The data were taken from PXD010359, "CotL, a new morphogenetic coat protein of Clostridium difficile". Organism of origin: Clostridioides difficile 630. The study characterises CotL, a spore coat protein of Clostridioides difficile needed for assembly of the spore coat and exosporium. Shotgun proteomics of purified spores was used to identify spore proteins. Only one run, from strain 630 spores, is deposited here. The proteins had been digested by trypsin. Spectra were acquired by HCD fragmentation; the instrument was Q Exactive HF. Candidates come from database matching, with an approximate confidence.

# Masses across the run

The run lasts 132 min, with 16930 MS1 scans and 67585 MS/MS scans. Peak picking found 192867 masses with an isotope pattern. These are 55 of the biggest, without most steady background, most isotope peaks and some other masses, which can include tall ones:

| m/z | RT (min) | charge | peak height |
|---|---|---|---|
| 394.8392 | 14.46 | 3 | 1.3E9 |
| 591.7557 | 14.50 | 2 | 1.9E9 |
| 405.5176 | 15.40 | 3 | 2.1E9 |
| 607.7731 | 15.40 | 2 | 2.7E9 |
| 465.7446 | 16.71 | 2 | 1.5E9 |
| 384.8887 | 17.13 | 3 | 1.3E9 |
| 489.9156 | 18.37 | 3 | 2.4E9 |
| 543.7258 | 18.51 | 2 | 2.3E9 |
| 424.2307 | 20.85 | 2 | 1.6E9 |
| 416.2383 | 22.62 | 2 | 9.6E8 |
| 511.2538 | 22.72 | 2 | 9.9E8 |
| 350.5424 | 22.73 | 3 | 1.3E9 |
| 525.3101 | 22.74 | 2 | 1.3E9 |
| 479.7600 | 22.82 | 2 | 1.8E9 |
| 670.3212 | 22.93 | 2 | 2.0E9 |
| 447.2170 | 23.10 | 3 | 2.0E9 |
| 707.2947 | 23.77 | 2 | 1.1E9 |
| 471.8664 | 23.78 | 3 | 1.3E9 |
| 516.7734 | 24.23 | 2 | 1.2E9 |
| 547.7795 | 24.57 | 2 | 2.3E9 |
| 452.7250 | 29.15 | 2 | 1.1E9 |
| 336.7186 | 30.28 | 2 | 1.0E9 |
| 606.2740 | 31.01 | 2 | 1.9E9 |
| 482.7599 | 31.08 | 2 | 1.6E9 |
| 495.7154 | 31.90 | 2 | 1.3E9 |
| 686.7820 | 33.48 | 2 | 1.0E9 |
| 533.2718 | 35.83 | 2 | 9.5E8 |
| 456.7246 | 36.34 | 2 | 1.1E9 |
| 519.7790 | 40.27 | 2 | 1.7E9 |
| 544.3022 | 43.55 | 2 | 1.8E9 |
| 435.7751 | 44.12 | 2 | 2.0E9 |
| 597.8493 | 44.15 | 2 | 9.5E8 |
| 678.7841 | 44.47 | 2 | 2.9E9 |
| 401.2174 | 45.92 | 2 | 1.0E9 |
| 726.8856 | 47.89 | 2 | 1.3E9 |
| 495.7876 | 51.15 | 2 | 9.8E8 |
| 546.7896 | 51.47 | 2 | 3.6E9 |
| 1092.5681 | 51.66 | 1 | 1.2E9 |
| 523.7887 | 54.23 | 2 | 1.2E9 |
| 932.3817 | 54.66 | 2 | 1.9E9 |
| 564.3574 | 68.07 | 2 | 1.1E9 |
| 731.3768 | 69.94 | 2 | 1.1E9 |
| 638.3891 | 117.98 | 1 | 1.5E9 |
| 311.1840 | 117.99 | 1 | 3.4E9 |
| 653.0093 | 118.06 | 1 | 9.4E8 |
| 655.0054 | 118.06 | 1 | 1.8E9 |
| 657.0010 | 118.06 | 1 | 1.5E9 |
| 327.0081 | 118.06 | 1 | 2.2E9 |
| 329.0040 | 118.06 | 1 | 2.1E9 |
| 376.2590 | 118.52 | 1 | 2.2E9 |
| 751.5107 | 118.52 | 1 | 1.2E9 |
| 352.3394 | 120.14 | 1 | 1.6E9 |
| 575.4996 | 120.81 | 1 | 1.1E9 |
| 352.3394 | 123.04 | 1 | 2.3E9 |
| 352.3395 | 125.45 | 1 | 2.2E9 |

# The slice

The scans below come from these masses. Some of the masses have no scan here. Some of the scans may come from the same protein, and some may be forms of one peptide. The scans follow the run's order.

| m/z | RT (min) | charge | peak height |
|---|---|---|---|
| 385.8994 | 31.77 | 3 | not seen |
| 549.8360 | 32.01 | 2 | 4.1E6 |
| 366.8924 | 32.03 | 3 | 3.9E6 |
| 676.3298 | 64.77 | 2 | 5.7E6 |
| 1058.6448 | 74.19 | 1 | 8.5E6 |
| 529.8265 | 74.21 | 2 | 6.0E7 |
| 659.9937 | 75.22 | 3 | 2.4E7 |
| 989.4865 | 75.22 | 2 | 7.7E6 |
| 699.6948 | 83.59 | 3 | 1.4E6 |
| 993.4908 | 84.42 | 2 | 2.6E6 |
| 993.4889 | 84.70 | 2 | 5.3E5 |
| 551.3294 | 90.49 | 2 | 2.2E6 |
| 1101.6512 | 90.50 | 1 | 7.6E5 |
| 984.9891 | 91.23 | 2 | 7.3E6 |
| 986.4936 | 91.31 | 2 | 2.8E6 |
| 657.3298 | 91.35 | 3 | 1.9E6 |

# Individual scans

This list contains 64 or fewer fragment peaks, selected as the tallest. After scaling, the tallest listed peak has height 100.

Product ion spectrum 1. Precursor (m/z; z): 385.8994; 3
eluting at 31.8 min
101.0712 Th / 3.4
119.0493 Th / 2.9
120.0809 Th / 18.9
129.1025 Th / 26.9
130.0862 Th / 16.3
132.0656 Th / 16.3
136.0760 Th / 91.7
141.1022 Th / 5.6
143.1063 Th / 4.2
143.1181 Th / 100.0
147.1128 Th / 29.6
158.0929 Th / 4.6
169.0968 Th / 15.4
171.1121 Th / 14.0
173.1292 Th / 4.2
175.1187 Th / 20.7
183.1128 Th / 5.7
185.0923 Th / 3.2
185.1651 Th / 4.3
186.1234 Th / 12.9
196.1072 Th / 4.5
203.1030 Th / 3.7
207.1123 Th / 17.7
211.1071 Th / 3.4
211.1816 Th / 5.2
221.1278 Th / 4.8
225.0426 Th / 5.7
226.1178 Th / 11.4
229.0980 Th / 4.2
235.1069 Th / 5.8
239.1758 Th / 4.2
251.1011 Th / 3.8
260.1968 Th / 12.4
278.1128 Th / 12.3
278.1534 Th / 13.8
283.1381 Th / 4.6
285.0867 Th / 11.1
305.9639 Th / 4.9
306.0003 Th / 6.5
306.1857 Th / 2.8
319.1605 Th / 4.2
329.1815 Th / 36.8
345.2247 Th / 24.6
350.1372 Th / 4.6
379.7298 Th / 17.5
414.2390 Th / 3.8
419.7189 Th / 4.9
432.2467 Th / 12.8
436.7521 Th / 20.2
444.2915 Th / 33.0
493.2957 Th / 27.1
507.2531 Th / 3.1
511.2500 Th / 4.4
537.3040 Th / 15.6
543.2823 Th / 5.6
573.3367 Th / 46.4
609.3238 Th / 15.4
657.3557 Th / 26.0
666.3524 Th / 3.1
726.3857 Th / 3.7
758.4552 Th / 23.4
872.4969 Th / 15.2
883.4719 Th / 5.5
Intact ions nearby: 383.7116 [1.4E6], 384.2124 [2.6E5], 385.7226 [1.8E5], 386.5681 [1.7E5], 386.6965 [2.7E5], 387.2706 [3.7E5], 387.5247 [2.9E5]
Likeliest peptide: AVLNK[Carbamidomethyl]EVGLR
Posterior probability: 75%
Annotated peaks: a2 143.1181 | y1-NH3 158.0929 | b2 171.1121 | y1 175.1187 | y3 345.2247 | y6^2 379.7298 | y7^2 436.7521 | y4 444.2915 | y8^2 493.2957 | y5 573.3367 | y6 758.4552 | y7 872.4969

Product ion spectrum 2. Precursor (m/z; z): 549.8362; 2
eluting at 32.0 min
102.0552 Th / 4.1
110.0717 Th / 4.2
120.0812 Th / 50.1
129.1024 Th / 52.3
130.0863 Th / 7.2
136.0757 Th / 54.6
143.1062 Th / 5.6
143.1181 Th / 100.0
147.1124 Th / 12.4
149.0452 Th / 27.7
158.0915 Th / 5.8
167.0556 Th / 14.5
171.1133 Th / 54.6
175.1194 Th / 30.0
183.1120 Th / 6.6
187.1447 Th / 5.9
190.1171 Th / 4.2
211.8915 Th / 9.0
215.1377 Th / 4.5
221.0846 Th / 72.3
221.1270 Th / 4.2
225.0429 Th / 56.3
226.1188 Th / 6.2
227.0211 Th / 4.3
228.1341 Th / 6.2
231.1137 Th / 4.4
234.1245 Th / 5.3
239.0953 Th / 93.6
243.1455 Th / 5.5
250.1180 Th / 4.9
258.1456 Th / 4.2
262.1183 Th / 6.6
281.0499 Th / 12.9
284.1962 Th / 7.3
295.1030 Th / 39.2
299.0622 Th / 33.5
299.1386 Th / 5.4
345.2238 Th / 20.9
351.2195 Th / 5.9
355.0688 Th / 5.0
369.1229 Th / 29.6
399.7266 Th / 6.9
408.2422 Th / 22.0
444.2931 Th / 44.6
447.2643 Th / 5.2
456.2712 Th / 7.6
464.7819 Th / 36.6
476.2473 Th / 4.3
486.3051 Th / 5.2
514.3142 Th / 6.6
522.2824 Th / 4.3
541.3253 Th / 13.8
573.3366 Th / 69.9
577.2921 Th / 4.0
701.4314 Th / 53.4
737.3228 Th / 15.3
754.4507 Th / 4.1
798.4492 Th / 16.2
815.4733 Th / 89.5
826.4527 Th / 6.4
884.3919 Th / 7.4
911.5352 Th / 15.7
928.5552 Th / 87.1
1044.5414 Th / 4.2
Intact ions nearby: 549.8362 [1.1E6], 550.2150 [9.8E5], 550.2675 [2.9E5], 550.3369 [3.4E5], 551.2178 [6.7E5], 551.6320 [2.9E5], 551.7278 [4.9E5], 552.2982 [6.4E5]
Likeliest peptide: AVLNKEVGLR
Posterior probability: 99%
Annotated peaks: immonium E 102.0552 | a2 143.1181 | y1-NH3 158.0915 | b2 171.1133 | y1 175.1194 | internal LN 228.1341 | internal NK 243.1455 | internal KE 258.1456 | b3 284.1962 | y3 345.2238 | y6^2 351.2195 | y7-NH3^2 399.7266 | y7^2 408.2422 | y4 444.2931 | y8-NH3^2 456.2712 | y8^2 464.7819 | y9^2 514.3142 | parent-NH3^2 541.3253 | y5 573.3366 | y6 701.4314 | b7 754.4507 | y7-NH3 798.4492 | y7 815.4733 | y8-NH3 911.5352 | y8 928.5552

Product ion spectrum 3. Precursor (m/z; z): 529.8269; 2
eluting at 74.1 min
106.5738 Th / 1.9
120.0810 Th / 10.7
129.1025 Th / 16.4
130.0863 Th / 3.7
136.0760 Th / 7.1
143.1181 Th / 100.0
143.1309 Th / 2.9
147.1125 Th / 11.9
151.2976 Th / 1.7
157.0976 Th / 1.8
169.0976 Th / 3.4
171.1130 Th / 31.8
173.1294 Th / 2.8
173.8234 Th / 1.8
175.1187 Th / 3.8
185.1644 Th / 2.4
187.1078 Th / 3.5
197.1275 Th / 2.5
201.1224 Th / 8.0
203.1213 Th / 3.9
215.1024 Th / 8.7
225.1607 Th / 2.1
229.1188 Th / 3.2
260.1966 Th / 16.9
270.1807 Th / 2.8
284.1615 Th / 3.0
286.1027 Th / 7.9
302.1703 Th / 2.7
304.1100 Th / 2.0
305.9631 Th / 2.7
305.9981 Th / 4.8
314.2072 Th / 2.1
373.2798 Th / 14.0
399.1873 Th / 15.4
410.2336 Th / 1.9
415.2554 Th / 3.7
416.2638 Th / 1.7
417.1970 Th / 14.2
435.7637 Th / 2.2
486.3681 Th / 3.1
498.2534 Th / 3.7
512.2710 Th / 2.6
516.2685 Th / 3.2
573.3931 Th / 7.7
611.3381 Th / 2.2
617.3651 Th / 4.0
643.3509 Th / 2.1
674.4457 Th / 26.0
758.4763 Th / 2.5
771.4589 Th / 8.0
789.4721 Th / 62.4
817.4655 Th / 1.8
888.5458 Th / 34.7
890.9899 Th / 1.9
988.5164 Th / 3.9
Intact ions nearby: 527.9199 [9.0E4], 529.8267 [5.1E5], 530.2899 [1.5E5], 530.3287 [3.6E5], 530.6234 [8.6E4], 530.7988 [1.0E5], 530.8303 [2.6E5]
Likeliest peptide: GLVDTSIILK
Posterior probability: 99%
Annotated peaks: y1-H2O 129.1025 | y1-NH3 130.0863 | a2 143.1181 | y1 147.1125 | b2 171.1130 | internal SI-CO 173.1294 | internal VD-CO 187.1078 | internal SI 201.1224 | internal VD 215.1024 | y2 260.1966 | b3 270.1807 | internal TSI-H2O 284.1615 | internal TSI 302.1703 | internal SII 314.2072 | y3 373.2798 | internal TSII 415.2554 | internal DTSI 417.1970 | y8-H2O^2 435.7637 | y4 486.3681 | y5 573.3931 | y6 674.4457 | y7-H2O 771.4589 | y7 789.4721 | y8 888.5458

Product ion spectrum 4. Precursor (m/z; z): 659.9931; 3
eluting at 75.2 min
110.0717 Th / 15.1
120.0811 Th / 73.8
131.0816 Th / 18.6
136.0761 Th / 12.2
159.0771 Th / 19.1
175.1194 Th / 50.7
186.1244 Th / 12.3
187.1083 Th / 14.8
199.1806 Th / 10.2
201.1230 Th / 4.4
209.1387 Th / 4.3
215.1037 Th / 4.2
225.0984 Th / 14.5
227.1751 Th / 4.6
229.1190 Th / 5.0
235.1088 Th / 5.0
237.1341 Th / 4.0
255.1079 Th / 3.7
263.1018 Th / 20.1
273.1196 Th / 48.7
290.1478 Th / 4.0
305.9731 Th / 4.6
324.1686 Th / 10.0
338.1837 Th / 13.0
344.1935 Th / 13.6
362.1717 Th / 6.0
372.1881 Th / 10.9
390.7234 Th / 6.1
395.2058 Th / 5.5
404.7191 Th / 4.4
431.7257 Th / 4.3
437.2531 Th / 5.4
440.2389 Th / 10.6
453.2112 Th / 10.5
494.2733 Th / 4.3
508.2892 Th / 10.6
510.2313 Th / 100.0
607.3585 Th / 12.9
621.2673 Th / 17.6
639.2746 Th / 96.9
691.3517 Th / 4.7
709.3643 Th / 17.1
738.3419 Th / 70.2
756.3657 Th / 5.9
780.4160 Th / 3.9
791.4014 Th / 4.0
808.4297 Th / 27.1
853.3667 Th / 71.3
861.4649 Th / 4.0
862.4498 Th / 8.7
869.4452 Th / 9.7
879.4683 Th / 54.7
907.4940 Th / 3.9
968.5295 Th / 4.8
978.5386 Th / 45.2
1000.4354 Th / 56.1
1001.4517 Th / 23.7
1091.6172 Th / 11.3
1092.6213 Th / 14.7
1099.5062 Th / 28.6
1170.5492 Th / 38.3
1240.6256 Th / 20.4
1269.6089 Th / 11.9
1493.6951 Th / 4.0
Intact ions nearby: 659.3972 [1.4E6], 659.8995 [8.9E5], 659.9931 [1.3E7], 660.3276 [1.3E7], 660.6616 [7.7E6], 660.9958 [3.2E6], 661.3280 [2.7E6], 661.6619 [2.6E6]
Likeliest peptide: TGNVLSHVAVFDVEGYDR
Posterior probability: 99%
Annotated peaks: immonium H 110.0717 | immonium F 120.0811 | a2 131.0816 | immonium Y 136.0761 | b2 159.0771 | y1 175.1194 | internal DV-CO 187.1083 | internal LS 201.1230 | internal HV-CO 209.1387 | internal DV 215.1037 | internal SH 225.0984 | internal VE 229.1190 | internal FD-CO 235.1088 | internal HV 237.1341 | b3-H2O 255.1079 | internal FD 263.1018 | b3 273.1196 | y2 290.1478 | internal SHV 324.1686 | internal LSH 338.1837 | a4 344.1935 | internal VFD 362.1717 | b4 372.1881 | internal SHVA 395.2058 | b8^2 404.7191 | b9-NH3^2 431.7257 | internal VLSH 437.2531 | b9^2 440.2389 | y3 453.2112 | y4 510.2313 | y5-H2O 621.2673 | y5 639.2746 | b7-H2O 691.3517 | b7 709.3643 | y6 738.3419 | b8-NH3 791.4014 | b8 808.4297 | y7 853.3667 | b9-H2O 861.4649 | b9-NH3 862.4498 | b9 879.4683 | b10 978.5386 | y8 1000.4354 | y9 1099.5062 | y10 1170.5492 | b12 1240.6256 | y11 1269.6089 | y13 1493.6951

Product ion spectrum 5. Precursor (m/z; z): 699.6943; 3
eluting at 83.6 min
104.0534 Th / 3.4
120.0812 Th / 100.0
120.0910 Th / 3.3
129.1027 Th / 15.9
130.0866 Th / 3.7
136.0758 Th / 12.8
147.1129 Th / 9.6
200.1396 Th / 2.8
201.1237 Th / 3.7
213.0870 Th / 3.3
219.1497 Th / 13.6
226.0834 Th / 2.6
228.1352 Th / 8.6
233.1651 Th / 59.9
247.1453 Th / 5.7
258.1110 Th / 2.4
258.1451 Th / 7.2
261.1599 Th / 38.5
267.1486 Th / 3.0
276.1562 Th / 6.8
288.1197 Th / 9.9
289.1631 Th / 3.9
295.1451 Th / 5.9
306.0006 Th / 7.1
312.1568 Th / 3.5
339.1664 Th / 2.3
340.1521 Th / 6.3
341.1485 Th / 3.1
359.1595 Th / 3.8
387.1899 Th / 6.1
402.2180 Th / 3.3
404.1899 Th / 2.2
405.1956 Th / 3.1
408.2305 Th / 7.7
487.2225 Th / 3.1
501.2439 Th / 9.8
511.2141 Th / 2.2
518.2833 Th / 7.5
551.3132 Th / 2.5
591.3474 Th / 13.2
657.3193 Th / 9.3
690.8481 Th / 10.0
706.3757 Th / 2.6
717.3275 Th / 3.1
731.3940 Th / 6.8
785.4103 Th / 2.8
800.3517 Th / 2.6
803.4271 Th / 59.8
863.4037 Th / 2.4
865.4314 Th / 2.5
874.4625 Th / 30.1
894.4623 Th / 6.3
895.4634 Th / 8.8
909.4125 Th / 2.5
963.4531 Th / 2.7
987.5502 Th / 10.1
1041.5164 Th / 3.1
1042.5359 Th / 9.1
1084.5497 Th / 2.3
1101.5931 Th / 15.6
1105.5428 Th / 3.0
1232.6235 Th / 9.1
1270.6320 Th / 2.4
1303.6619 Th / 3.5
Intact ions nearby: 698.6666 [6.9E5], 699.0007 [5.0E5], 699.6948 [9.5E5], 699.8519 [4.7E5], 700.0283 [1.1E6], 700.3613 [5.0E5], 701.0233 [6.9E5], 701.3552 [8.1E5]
Likeliest peptide: LFFVTDAAMNLAPDTNTKK
Posterior probability: 99%
Annotated peaks: immonium M 104.0534 | immonium F 120.0812 | y1-H2O 129.1027 | y1-NH3 130.0866 | y1 147.1129 | internal NL-CO 200.1396 | internal VT 201.1237 | internal PD 213.0870 | internal FV-CO 219.1497 | internal NL 228.1352 | a2 233.1651 | internal FV 247.1453 | internal DAA 258.1110 | b2 261.1599 | internal FF-CO 267.1486 | internal TDA 288.1197 | internal FF 295.1451 | internal TDAA 359.1595 | internal VTDA 387.1899 | y7^2 402.2180 | b3 408.2305 | y5 591.3474 | internal PDTNTK 657.3193 | y6 706.3757 | y7-H2O 785.4103 | y7 803.4271 | y8 874.4625 | y9 987.5502 | y10 1101.5931 | y11 1232.6235 | y12 1303.6619

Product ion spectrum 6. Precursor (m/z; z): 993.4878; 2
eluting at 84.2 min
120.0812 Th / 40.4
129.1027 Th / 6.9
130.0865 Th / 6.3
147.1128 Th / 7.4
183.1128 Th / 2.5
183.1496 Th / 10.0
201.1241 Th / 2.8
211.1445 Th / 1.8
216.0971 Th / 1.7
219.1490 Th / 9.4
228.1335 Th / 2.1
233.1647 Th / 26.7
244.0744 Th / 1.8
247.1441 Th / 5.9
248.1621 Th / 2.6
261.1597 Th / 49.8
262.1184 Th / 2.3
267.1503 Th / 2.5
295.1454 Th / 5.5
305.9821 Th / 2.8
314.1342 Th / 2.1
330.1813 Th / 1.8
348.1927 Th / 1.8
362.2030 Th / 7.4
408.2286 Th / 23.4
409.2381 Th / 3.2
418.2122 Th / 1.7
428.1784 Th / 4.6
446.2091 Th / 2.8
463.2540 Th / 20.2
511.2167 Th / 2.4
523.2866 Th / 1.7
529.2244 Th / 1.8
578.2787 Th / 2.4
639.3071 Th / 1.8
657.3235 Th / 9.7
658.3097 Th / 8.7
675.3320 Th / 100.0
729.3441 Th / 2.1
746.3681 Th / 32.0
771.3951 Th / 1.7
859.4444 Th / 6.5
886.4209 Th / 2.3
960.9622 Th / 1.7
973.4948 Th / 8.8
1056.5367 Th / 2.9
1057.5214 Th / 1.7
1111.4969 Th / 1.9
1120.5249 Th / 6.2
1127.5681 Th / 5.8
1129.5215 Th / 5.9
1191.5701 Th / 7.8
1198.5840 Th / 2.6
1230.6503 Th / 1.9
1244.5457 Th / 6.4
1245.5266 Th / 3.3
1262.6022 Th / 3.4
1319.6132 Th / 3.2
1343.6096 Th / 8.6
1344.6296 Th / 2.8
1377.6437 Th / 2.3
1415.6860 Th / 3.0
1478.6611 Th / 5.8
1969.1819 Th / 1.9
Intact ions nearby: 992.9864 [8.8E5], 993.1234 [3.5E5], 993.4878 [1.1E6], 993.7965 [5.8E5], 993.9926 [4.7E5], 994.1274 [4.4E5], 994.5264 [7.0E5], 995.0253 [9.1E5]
Likeliest peptide: LFFVTDAAM[Oxidation]NLAPDTNTK selected as M+1
Posterior probability: 99%
Annotated peaks: immonium F 120.0812 | y1-H2O 129.1027 | y1-NH3 130.0865 | y1 147.1128 | internal VT-H2O 183.1128 | internal VT 201.1241 | internal TN 216.0971 | internal FV-CO 219.1490 | internal NL 228.1335 | a2 233.1647 | internal FV 247.1441 | y2 248.1621 | b2 261.1597 | internal FF-CO 267.1503 | internal FF 295.1454 | internal PDT 314.1342 | internal FVT-H2O 330.1813 | internal FVT 348.1927 | y3 362.2030 | b3 408.2286 | internal PDTN 428.1784 | internal AM[Oxidation]NL 446.2091 | y4 463.2540 | internal PDTNT 529.2244 | y5 578.2787 | y6-H2O 657.3235 | y6-NH3 658.3097 | y6 675.3320 | y7-NH3 729.3441 | y7 746.3681 | y8 859.4444 | y9 973.4948 | y10-CH4SO 1056.5367 | y10 1120.5249 | y11-CH4SO 1127.5681 | y11 1191.5701 | y12 1262.6022 | y13 1377.6437

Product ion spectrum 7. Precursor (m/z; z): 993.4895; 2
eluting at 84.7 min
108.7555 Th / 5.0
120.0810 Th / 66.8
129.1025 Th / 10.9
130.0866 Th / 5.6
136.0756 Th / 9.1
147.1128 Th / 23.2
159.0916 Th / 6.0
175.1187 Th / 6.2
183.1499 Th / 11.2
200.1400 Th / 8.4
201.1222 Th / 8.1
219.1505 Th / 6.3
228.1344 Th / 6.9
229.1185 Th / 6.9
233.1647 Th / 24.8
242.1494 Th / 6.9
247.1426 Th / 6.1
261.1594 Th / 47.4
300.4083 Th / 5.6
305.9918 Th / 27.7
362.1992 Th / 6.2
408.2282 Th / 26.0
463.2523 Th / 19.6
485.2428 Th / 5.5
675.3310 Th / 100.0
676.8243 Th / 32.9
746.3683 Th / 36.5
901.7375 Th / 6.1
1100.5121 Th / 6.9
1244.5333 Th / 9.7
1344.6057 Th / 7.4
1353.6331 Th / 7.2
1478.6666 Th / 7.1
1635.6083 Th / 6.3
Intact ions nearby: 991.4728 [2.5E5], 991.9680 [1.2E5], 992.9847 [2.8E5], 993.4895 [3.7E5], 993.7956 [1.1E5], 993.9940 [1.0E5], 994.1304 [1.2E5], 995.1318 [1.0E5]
Likeliest peptide: LFFVTDAAM[Oxidation]NLAPDTNTK selected as M+1
Posterior probability: 90%
Annotated peaks: immonium F 120.0810 | y1-H2O 129.1025 | y1-NH3 130.0866 | y1 147.1128 | internal NL-CO 200.1400 | internal VT 201.1222 | internal FV-CO 219.1505 | internal NL 228.1344 | a2 233.1647 | internal FV 247.1426 | b2 261.1594 | y3 362.1992 | b3 408.2282 | y4 463.2523 | y6 675.3310 | y7 746.3683 | y14 1478.6666

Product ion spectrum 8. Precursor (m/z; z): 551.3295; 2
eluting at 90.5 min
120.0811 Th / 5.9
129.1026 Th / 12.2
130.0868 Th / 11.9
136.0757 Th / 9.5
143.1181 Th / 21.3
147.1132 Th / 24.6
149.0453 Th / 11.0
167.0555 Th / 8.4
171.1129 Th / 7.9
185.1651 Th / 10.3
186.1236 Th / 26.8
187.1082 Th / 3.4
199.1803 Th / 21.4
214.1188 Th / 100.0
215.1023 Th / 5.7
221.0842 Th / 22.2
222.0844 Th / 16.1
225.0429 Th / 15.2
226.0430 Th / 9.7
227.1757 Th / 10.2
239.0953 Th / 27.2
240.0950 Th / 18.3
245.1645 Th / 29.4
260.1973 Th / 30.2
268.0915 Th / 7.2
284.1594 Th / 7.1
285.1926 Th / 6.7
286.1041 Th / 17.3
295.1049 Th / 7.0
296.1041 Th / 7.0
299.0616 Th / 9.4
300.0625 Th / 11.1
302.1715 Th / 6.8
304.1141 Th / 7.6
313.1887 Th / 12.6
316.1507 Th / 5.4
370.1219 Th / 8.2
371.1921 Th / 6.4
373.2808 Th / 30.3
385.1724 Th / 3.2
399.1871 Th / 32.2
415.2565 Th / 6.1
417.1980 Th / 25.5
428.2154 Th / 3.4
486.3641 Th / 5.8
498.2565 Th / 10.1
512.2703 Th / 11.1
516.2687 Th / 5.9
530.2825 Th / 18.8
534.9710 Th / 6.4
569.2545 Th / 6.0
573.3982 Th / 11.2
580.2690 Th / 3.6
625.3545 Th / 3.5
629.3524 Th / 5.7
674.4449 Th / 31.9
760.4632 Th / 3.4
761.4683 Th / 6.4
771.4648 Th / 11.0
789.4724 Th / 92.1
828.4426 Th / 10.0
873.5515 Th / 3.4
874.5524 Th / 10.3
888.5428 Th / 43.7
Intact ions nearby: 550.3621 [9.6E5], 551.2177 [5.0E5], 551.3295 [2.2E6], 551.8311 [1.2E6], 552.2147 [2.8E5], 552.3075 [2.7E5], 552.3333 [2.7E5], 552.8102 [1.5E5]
Compared with scan 3, the neutral mass is about 43.01 Da heavier. The peaks in common include that scan's y1, y2, y3, y4, y5, y6, y7 and y8. Moved by the same mass: scan 3's b2 to 214.1188, b3 to 313.1887.
Likeliest peptide: [Carbamyl]-GLVDTSIILK
Posterior probability: 85%
Annotated peaks: y1-H2O 129.1026 | y1-NH3 130.0868 | y1 147.1132 | a2 186.1236 | internal VD-CO 187.1082 | internal II-CO 199.1803 | b2 214.1188 | internal VD 215.1023 | internal II 227.1757 | y2 260.1973 | internal TSI-H2O 284.1594 | a3 285.1926 | internal DTS-H2O 286.1041 | internal TSI 302.1715 | internal DTS 304.1141 | b3 313.1887 | internal VDT 316.1507 | y3 373.2808 | internal TSII 415.2565 | internal DTSI 417.1980 | b4 428.2154 | y4 486.3641 | y5 573.3982 | y6 674.4449 | y7-H2O 771.4648 | y7 789.4724 | y8 888.5428

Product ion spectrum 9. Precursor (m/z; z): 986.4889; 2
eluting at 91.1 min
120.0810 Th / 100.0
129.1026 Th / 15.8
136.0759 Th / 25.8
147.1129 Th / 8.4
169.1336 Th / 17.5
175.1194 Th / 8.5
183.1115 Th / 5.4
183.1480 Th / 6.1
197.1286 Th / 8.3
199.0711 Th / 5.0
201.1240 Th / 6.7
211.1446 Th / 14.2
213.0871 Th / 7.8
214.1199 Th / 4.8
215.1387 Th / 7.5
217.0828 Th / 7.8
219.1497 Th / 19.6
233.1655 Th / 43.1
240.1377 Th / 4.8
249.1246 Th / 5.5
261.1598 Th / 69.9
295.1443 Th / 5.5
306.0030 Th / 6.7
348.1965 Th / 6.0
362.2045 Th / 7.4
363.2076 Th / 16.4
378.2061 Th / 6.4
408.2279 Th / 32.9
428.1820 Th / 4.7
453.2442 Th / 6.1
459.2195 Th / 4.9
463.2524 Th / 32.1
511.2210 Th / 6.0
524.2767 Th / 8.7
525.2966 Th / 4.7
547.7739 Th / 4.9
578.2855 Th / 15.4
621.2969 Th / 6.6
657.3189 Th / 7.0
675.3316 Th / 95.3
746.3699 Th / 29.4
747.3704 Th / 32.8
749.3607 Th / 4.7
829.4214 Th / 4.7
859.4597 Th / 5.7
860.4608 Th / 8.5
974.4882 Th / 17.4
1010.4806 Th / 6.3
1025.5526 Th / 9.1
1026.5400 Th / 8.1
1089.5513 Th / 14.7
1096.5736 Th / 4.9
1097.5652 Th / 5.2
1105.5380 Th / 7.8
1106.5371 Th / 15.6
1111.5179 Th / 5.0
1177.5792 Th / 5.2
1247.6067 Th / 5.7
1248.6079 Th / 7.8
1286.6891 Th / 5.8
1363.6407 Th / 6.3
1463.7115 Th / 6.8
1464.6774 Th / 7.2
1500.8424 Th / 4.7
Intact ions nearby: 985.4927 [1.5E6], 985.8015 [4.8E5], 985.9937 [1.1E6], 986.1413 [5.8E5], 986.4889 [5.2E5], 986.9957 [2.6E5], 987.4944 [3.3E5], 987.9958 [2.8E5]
Likeliest peptide: LFFVTDAAMN[Deamidated]LAPDTNTK selected as M+2
Posterior probability: 90%
Annotated peaks: immonium F 120.0810 | y1-H2O 129.1026 | y1 147.1129 | internal VT-H2O 183.1115 | internal TD-H2O 199.0711 | internal VT 201.1240 | internal PD 213.0871 | internal TD 217.0828 | a2 233.1655 | b2 261.1598 | internal FF 295.1443 | y3 362.2045 | b3 408.2279 | internal PDTN 428.1820 | y4 463.2524 | y5 578.2855 | y6-H2O 657.3189 | y6 675.3316 | y7 746.3699 | y7 13C 747.3704 | y8 859.4597 | y8 13C 860.4608 | y9 974.4882 | y10 1105.5380 | y10 13C 1106.5371 | b10 1111.5179 | y12 1247.6067 | y12 13C 1248.6079

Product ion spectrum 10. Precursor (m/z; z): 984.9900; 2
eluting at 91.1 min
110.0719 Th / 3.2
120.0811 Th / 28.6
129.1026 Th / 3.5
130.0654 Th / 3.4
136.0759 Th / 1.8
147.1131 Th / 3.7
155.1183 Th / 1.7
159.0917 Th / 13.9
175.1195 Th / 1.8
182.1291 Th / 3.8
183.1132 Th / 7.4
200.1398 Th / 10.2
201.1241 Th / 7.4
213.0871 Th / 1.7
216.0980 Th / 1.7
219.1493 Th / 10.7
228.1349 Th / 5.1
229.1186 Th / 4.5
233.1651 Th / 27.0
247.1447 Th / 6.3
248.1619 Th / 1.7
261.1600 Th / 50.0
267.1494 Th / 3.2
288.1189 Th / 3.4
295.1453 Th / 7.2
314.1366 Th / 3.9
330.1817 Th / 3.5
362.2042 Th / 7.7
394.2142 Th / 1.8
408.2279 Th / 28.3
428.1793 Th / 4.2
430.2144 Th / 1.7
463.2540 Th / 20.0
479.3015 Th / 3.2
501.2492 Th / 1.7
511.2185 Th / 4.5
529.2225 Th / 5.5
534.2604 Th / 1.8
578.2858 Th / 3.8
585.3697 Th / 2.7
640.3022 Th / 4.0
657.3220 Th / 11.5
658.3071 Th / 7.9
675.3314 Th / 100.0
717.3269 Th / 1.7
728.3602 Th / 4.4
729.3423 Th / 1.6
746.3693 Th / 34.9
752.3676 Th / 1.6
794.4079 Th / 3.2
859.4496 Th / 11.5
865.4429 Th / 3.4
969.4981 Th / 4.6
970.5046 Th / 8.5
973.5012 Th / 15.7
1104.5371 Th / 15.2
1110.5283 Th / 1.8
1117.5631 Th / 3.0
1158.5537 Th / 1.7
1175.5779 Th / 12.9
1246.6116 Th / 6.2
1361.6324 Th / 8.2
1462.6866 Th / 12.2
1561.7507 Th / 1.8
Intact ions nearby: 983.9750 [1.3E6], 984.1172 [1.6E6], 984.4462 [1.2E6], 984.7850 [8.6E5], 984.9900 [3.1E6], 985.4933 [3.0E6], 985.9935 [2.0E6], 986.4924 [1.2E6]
Compared with scan 5, the neutral mass is about 128.10 Da lighter. Recurring here: that scan's b2, b3 and y1. Moved by the same mass: that scan's y5 to 463.2540 (y4 here), y6 to 578.2858 (y5 here), y7 to 675.3314 (y6 here), y8 to 746.3693 (y7 here), y9 to 859.4496 (y8 here).
Likeliest peptide: LFFVTDAAMNLAPDTNTK
Posterior probability: 99%
Annotated peaks: immonium F 120.0811 | y1-H2O 129.1026 | y1 147.1131 | internal VT-H2O 183.1132 | internal NL-CO 200.1398 | internal VT 201.1241 | internal PD 213.0871 | internal TN 216.0980 | internal FV-CO 219.1493 | internal NL 228.1349 | a2 233.1651 | internal FV 247.1447 | y2 248.1619 | b2 261.1600 | internal FF-CO 267.1494 | internal TDA 288.1189 | internal FF 295.1453 | internal PDT 314.1366 | y3 362.2042 | internal FFV 394.2142 | b3 408.2279 | internal PDTN 428.1793 | internal AMNL 430.2144 | y4 463.2540 | internal PDTNT 529.2225 | y5 578.2858 | y6-H2O 657.3220 | y6-NH3 658.3071 | y6 675.3314 | y7-H2O 728.3602 | y7-NH3 729.3423 | y7 746.3693 | b7 794.4079 | y8 859.4496 | b8 865.4429 | y9 973.5012 | y10 1104.5371 | b10 1110.5283 | y11-NH3 1158.5537 | y11 1175.5779 | y12 1246.6116 | y13 1361.6324 | y14 1462.6866 | y15 1561.7507

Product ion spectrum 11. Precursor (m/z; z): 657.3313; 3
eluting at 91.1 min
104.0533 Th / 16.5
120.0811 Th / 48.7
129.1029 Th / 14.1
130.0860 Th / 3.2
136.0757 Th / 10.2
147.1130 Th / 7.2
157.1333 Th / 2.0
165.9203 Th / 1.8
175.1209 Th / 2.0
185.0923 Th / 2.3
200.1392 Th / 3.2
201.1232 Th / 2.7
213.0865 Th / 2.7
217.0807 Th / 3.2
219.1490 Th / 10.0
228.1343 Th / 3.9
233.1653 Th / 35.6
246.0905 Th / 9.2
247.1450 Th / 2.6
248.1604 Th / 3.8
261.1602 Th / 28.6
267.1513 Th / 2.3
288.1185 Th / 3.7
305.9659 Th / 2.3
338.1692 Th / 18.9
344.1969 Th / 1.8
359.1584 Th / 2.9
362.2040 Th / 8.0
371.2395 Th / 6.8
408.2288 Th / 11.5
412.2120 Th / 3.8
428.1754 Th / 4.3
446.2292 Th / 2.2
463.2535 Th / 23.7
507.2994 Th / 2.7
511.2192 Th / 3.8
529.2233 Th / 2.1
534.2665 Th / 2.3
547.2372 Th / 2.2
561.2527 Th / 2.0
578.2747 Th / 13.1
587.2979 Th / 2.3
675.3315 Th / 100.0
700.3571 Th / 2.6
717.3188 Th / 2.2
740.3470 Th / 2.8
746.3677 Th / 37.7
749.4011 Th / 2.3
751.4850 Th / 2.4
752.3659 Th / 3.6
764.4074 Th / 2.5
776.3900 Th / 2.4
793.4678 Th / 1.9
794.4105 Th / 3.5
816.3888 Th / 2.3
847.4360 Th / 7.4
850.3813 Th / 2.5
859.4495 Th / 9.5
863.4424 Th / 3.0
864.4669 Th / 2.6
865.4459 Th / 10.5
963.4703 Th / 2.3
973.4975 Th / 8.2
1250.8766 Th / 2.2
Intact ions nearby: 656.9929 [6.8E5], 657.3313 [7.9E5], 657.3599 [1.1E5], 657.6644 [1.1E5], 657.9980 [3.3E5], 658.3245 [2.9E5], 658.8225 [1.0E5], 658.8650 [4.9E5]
Likeliest peptide: LFFVTDAAMNLAPDTNTK selected as M+1
Posterior probability: 99%
Annotated peaks: immonium M 104.0533 | immonium F 120.0811 | y1-H2O 129.1029 | y1-NH3 130.0860 | y1 147.1130 | internal PD-CO 185.0923 | internal NL-CO 200.1392 | internal VT 201.1232 | internal PD 213.0865 | internal TD 217.0807 | internal FV-CO 219.1490 | internal NL 228.1343 | a2 233.1653 | internal MN 246.0905 | internal FV 247.1450 | y2 248.1604 | b2 261.1602 | internal TDA 288.1185 | y6^2 338.1692 | y3-H2O 344.1969 | internal TDAA 359.1584 | y3 362.2040 | b3 408.2288 | internal PDTN 428.1754 | y4-NH3 446.2292 | y4 463.2535 | b4 507.2994 | internal PDTNT 529.2233 | y5-NH3 561.2527 | y5 578.2747 | y6 675.3315 | y7 746.3677 | b7 794.4105 | b8-H2O 847.4360 | y8 859.4495 | b8 865.4459 | y9 973.4975

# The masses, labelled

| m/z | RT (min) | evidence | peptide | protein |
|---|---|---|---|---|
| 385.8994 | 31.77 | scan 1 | AVLNK[Carbamidomethyl]EVGLR (uncertain) | ptb, if the peptide is right |
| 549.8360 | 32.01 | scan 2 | AVLNKEVGLR | ptb |
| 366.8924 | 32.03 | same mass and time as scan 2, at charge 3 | AVLNKEVGLR | ptb |
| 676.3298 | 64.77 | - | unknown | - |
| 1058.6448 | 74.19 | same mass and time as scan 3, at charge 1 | GLVDTSIILK | ptb |
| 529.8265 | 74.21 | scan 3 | GLVDTSIILK | ptb |
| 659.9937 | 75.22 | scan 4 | TGNVLSHVAVFDVEGYDR | ptb |
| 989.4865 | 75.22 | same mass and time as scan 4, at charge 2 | TGNVLSHVAVFDVEGYDR | ptb |
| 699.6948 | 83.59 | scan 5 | LFFVTDAAMNLAPDTNTKK | ptb |
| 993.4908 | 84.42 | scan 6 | LFFVTDAAM[Oxidation]NLAPDTNTK selected as M+1 | ptb |
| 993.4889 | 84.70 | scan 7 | LFFVTDAAM[Oxidation]NLAPDTNTK selected as M+1 | ptb |
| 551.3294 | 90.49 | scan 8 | [Carbamyl]-GLVDTSIILK | ptb |
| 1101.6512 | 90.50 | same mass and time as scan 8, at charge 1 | [Carbamyl]-GLVDTSIILK | ptb |
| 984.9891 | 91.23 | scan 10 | LFFVTDAAMNLAPDTNTK | ptb |
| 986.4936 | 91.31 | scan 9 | LFFVTDAAMN[Deamidated]LAPDTNTK selected as M+2 | ptb |
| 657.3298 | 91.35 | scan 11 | LFFVTDAAMNLAPDTNTK selected as M+1 | ptb |

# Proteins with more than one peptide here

- Scans 2, 3, 4, 5, 6, 7, 8, 9, 10 and 11: 5 peptides of Phosphate butyryltransferase (ptb, Q18CK4). These scans cover residues 97-153 of its 300 residues. Scan 1 may belong here too.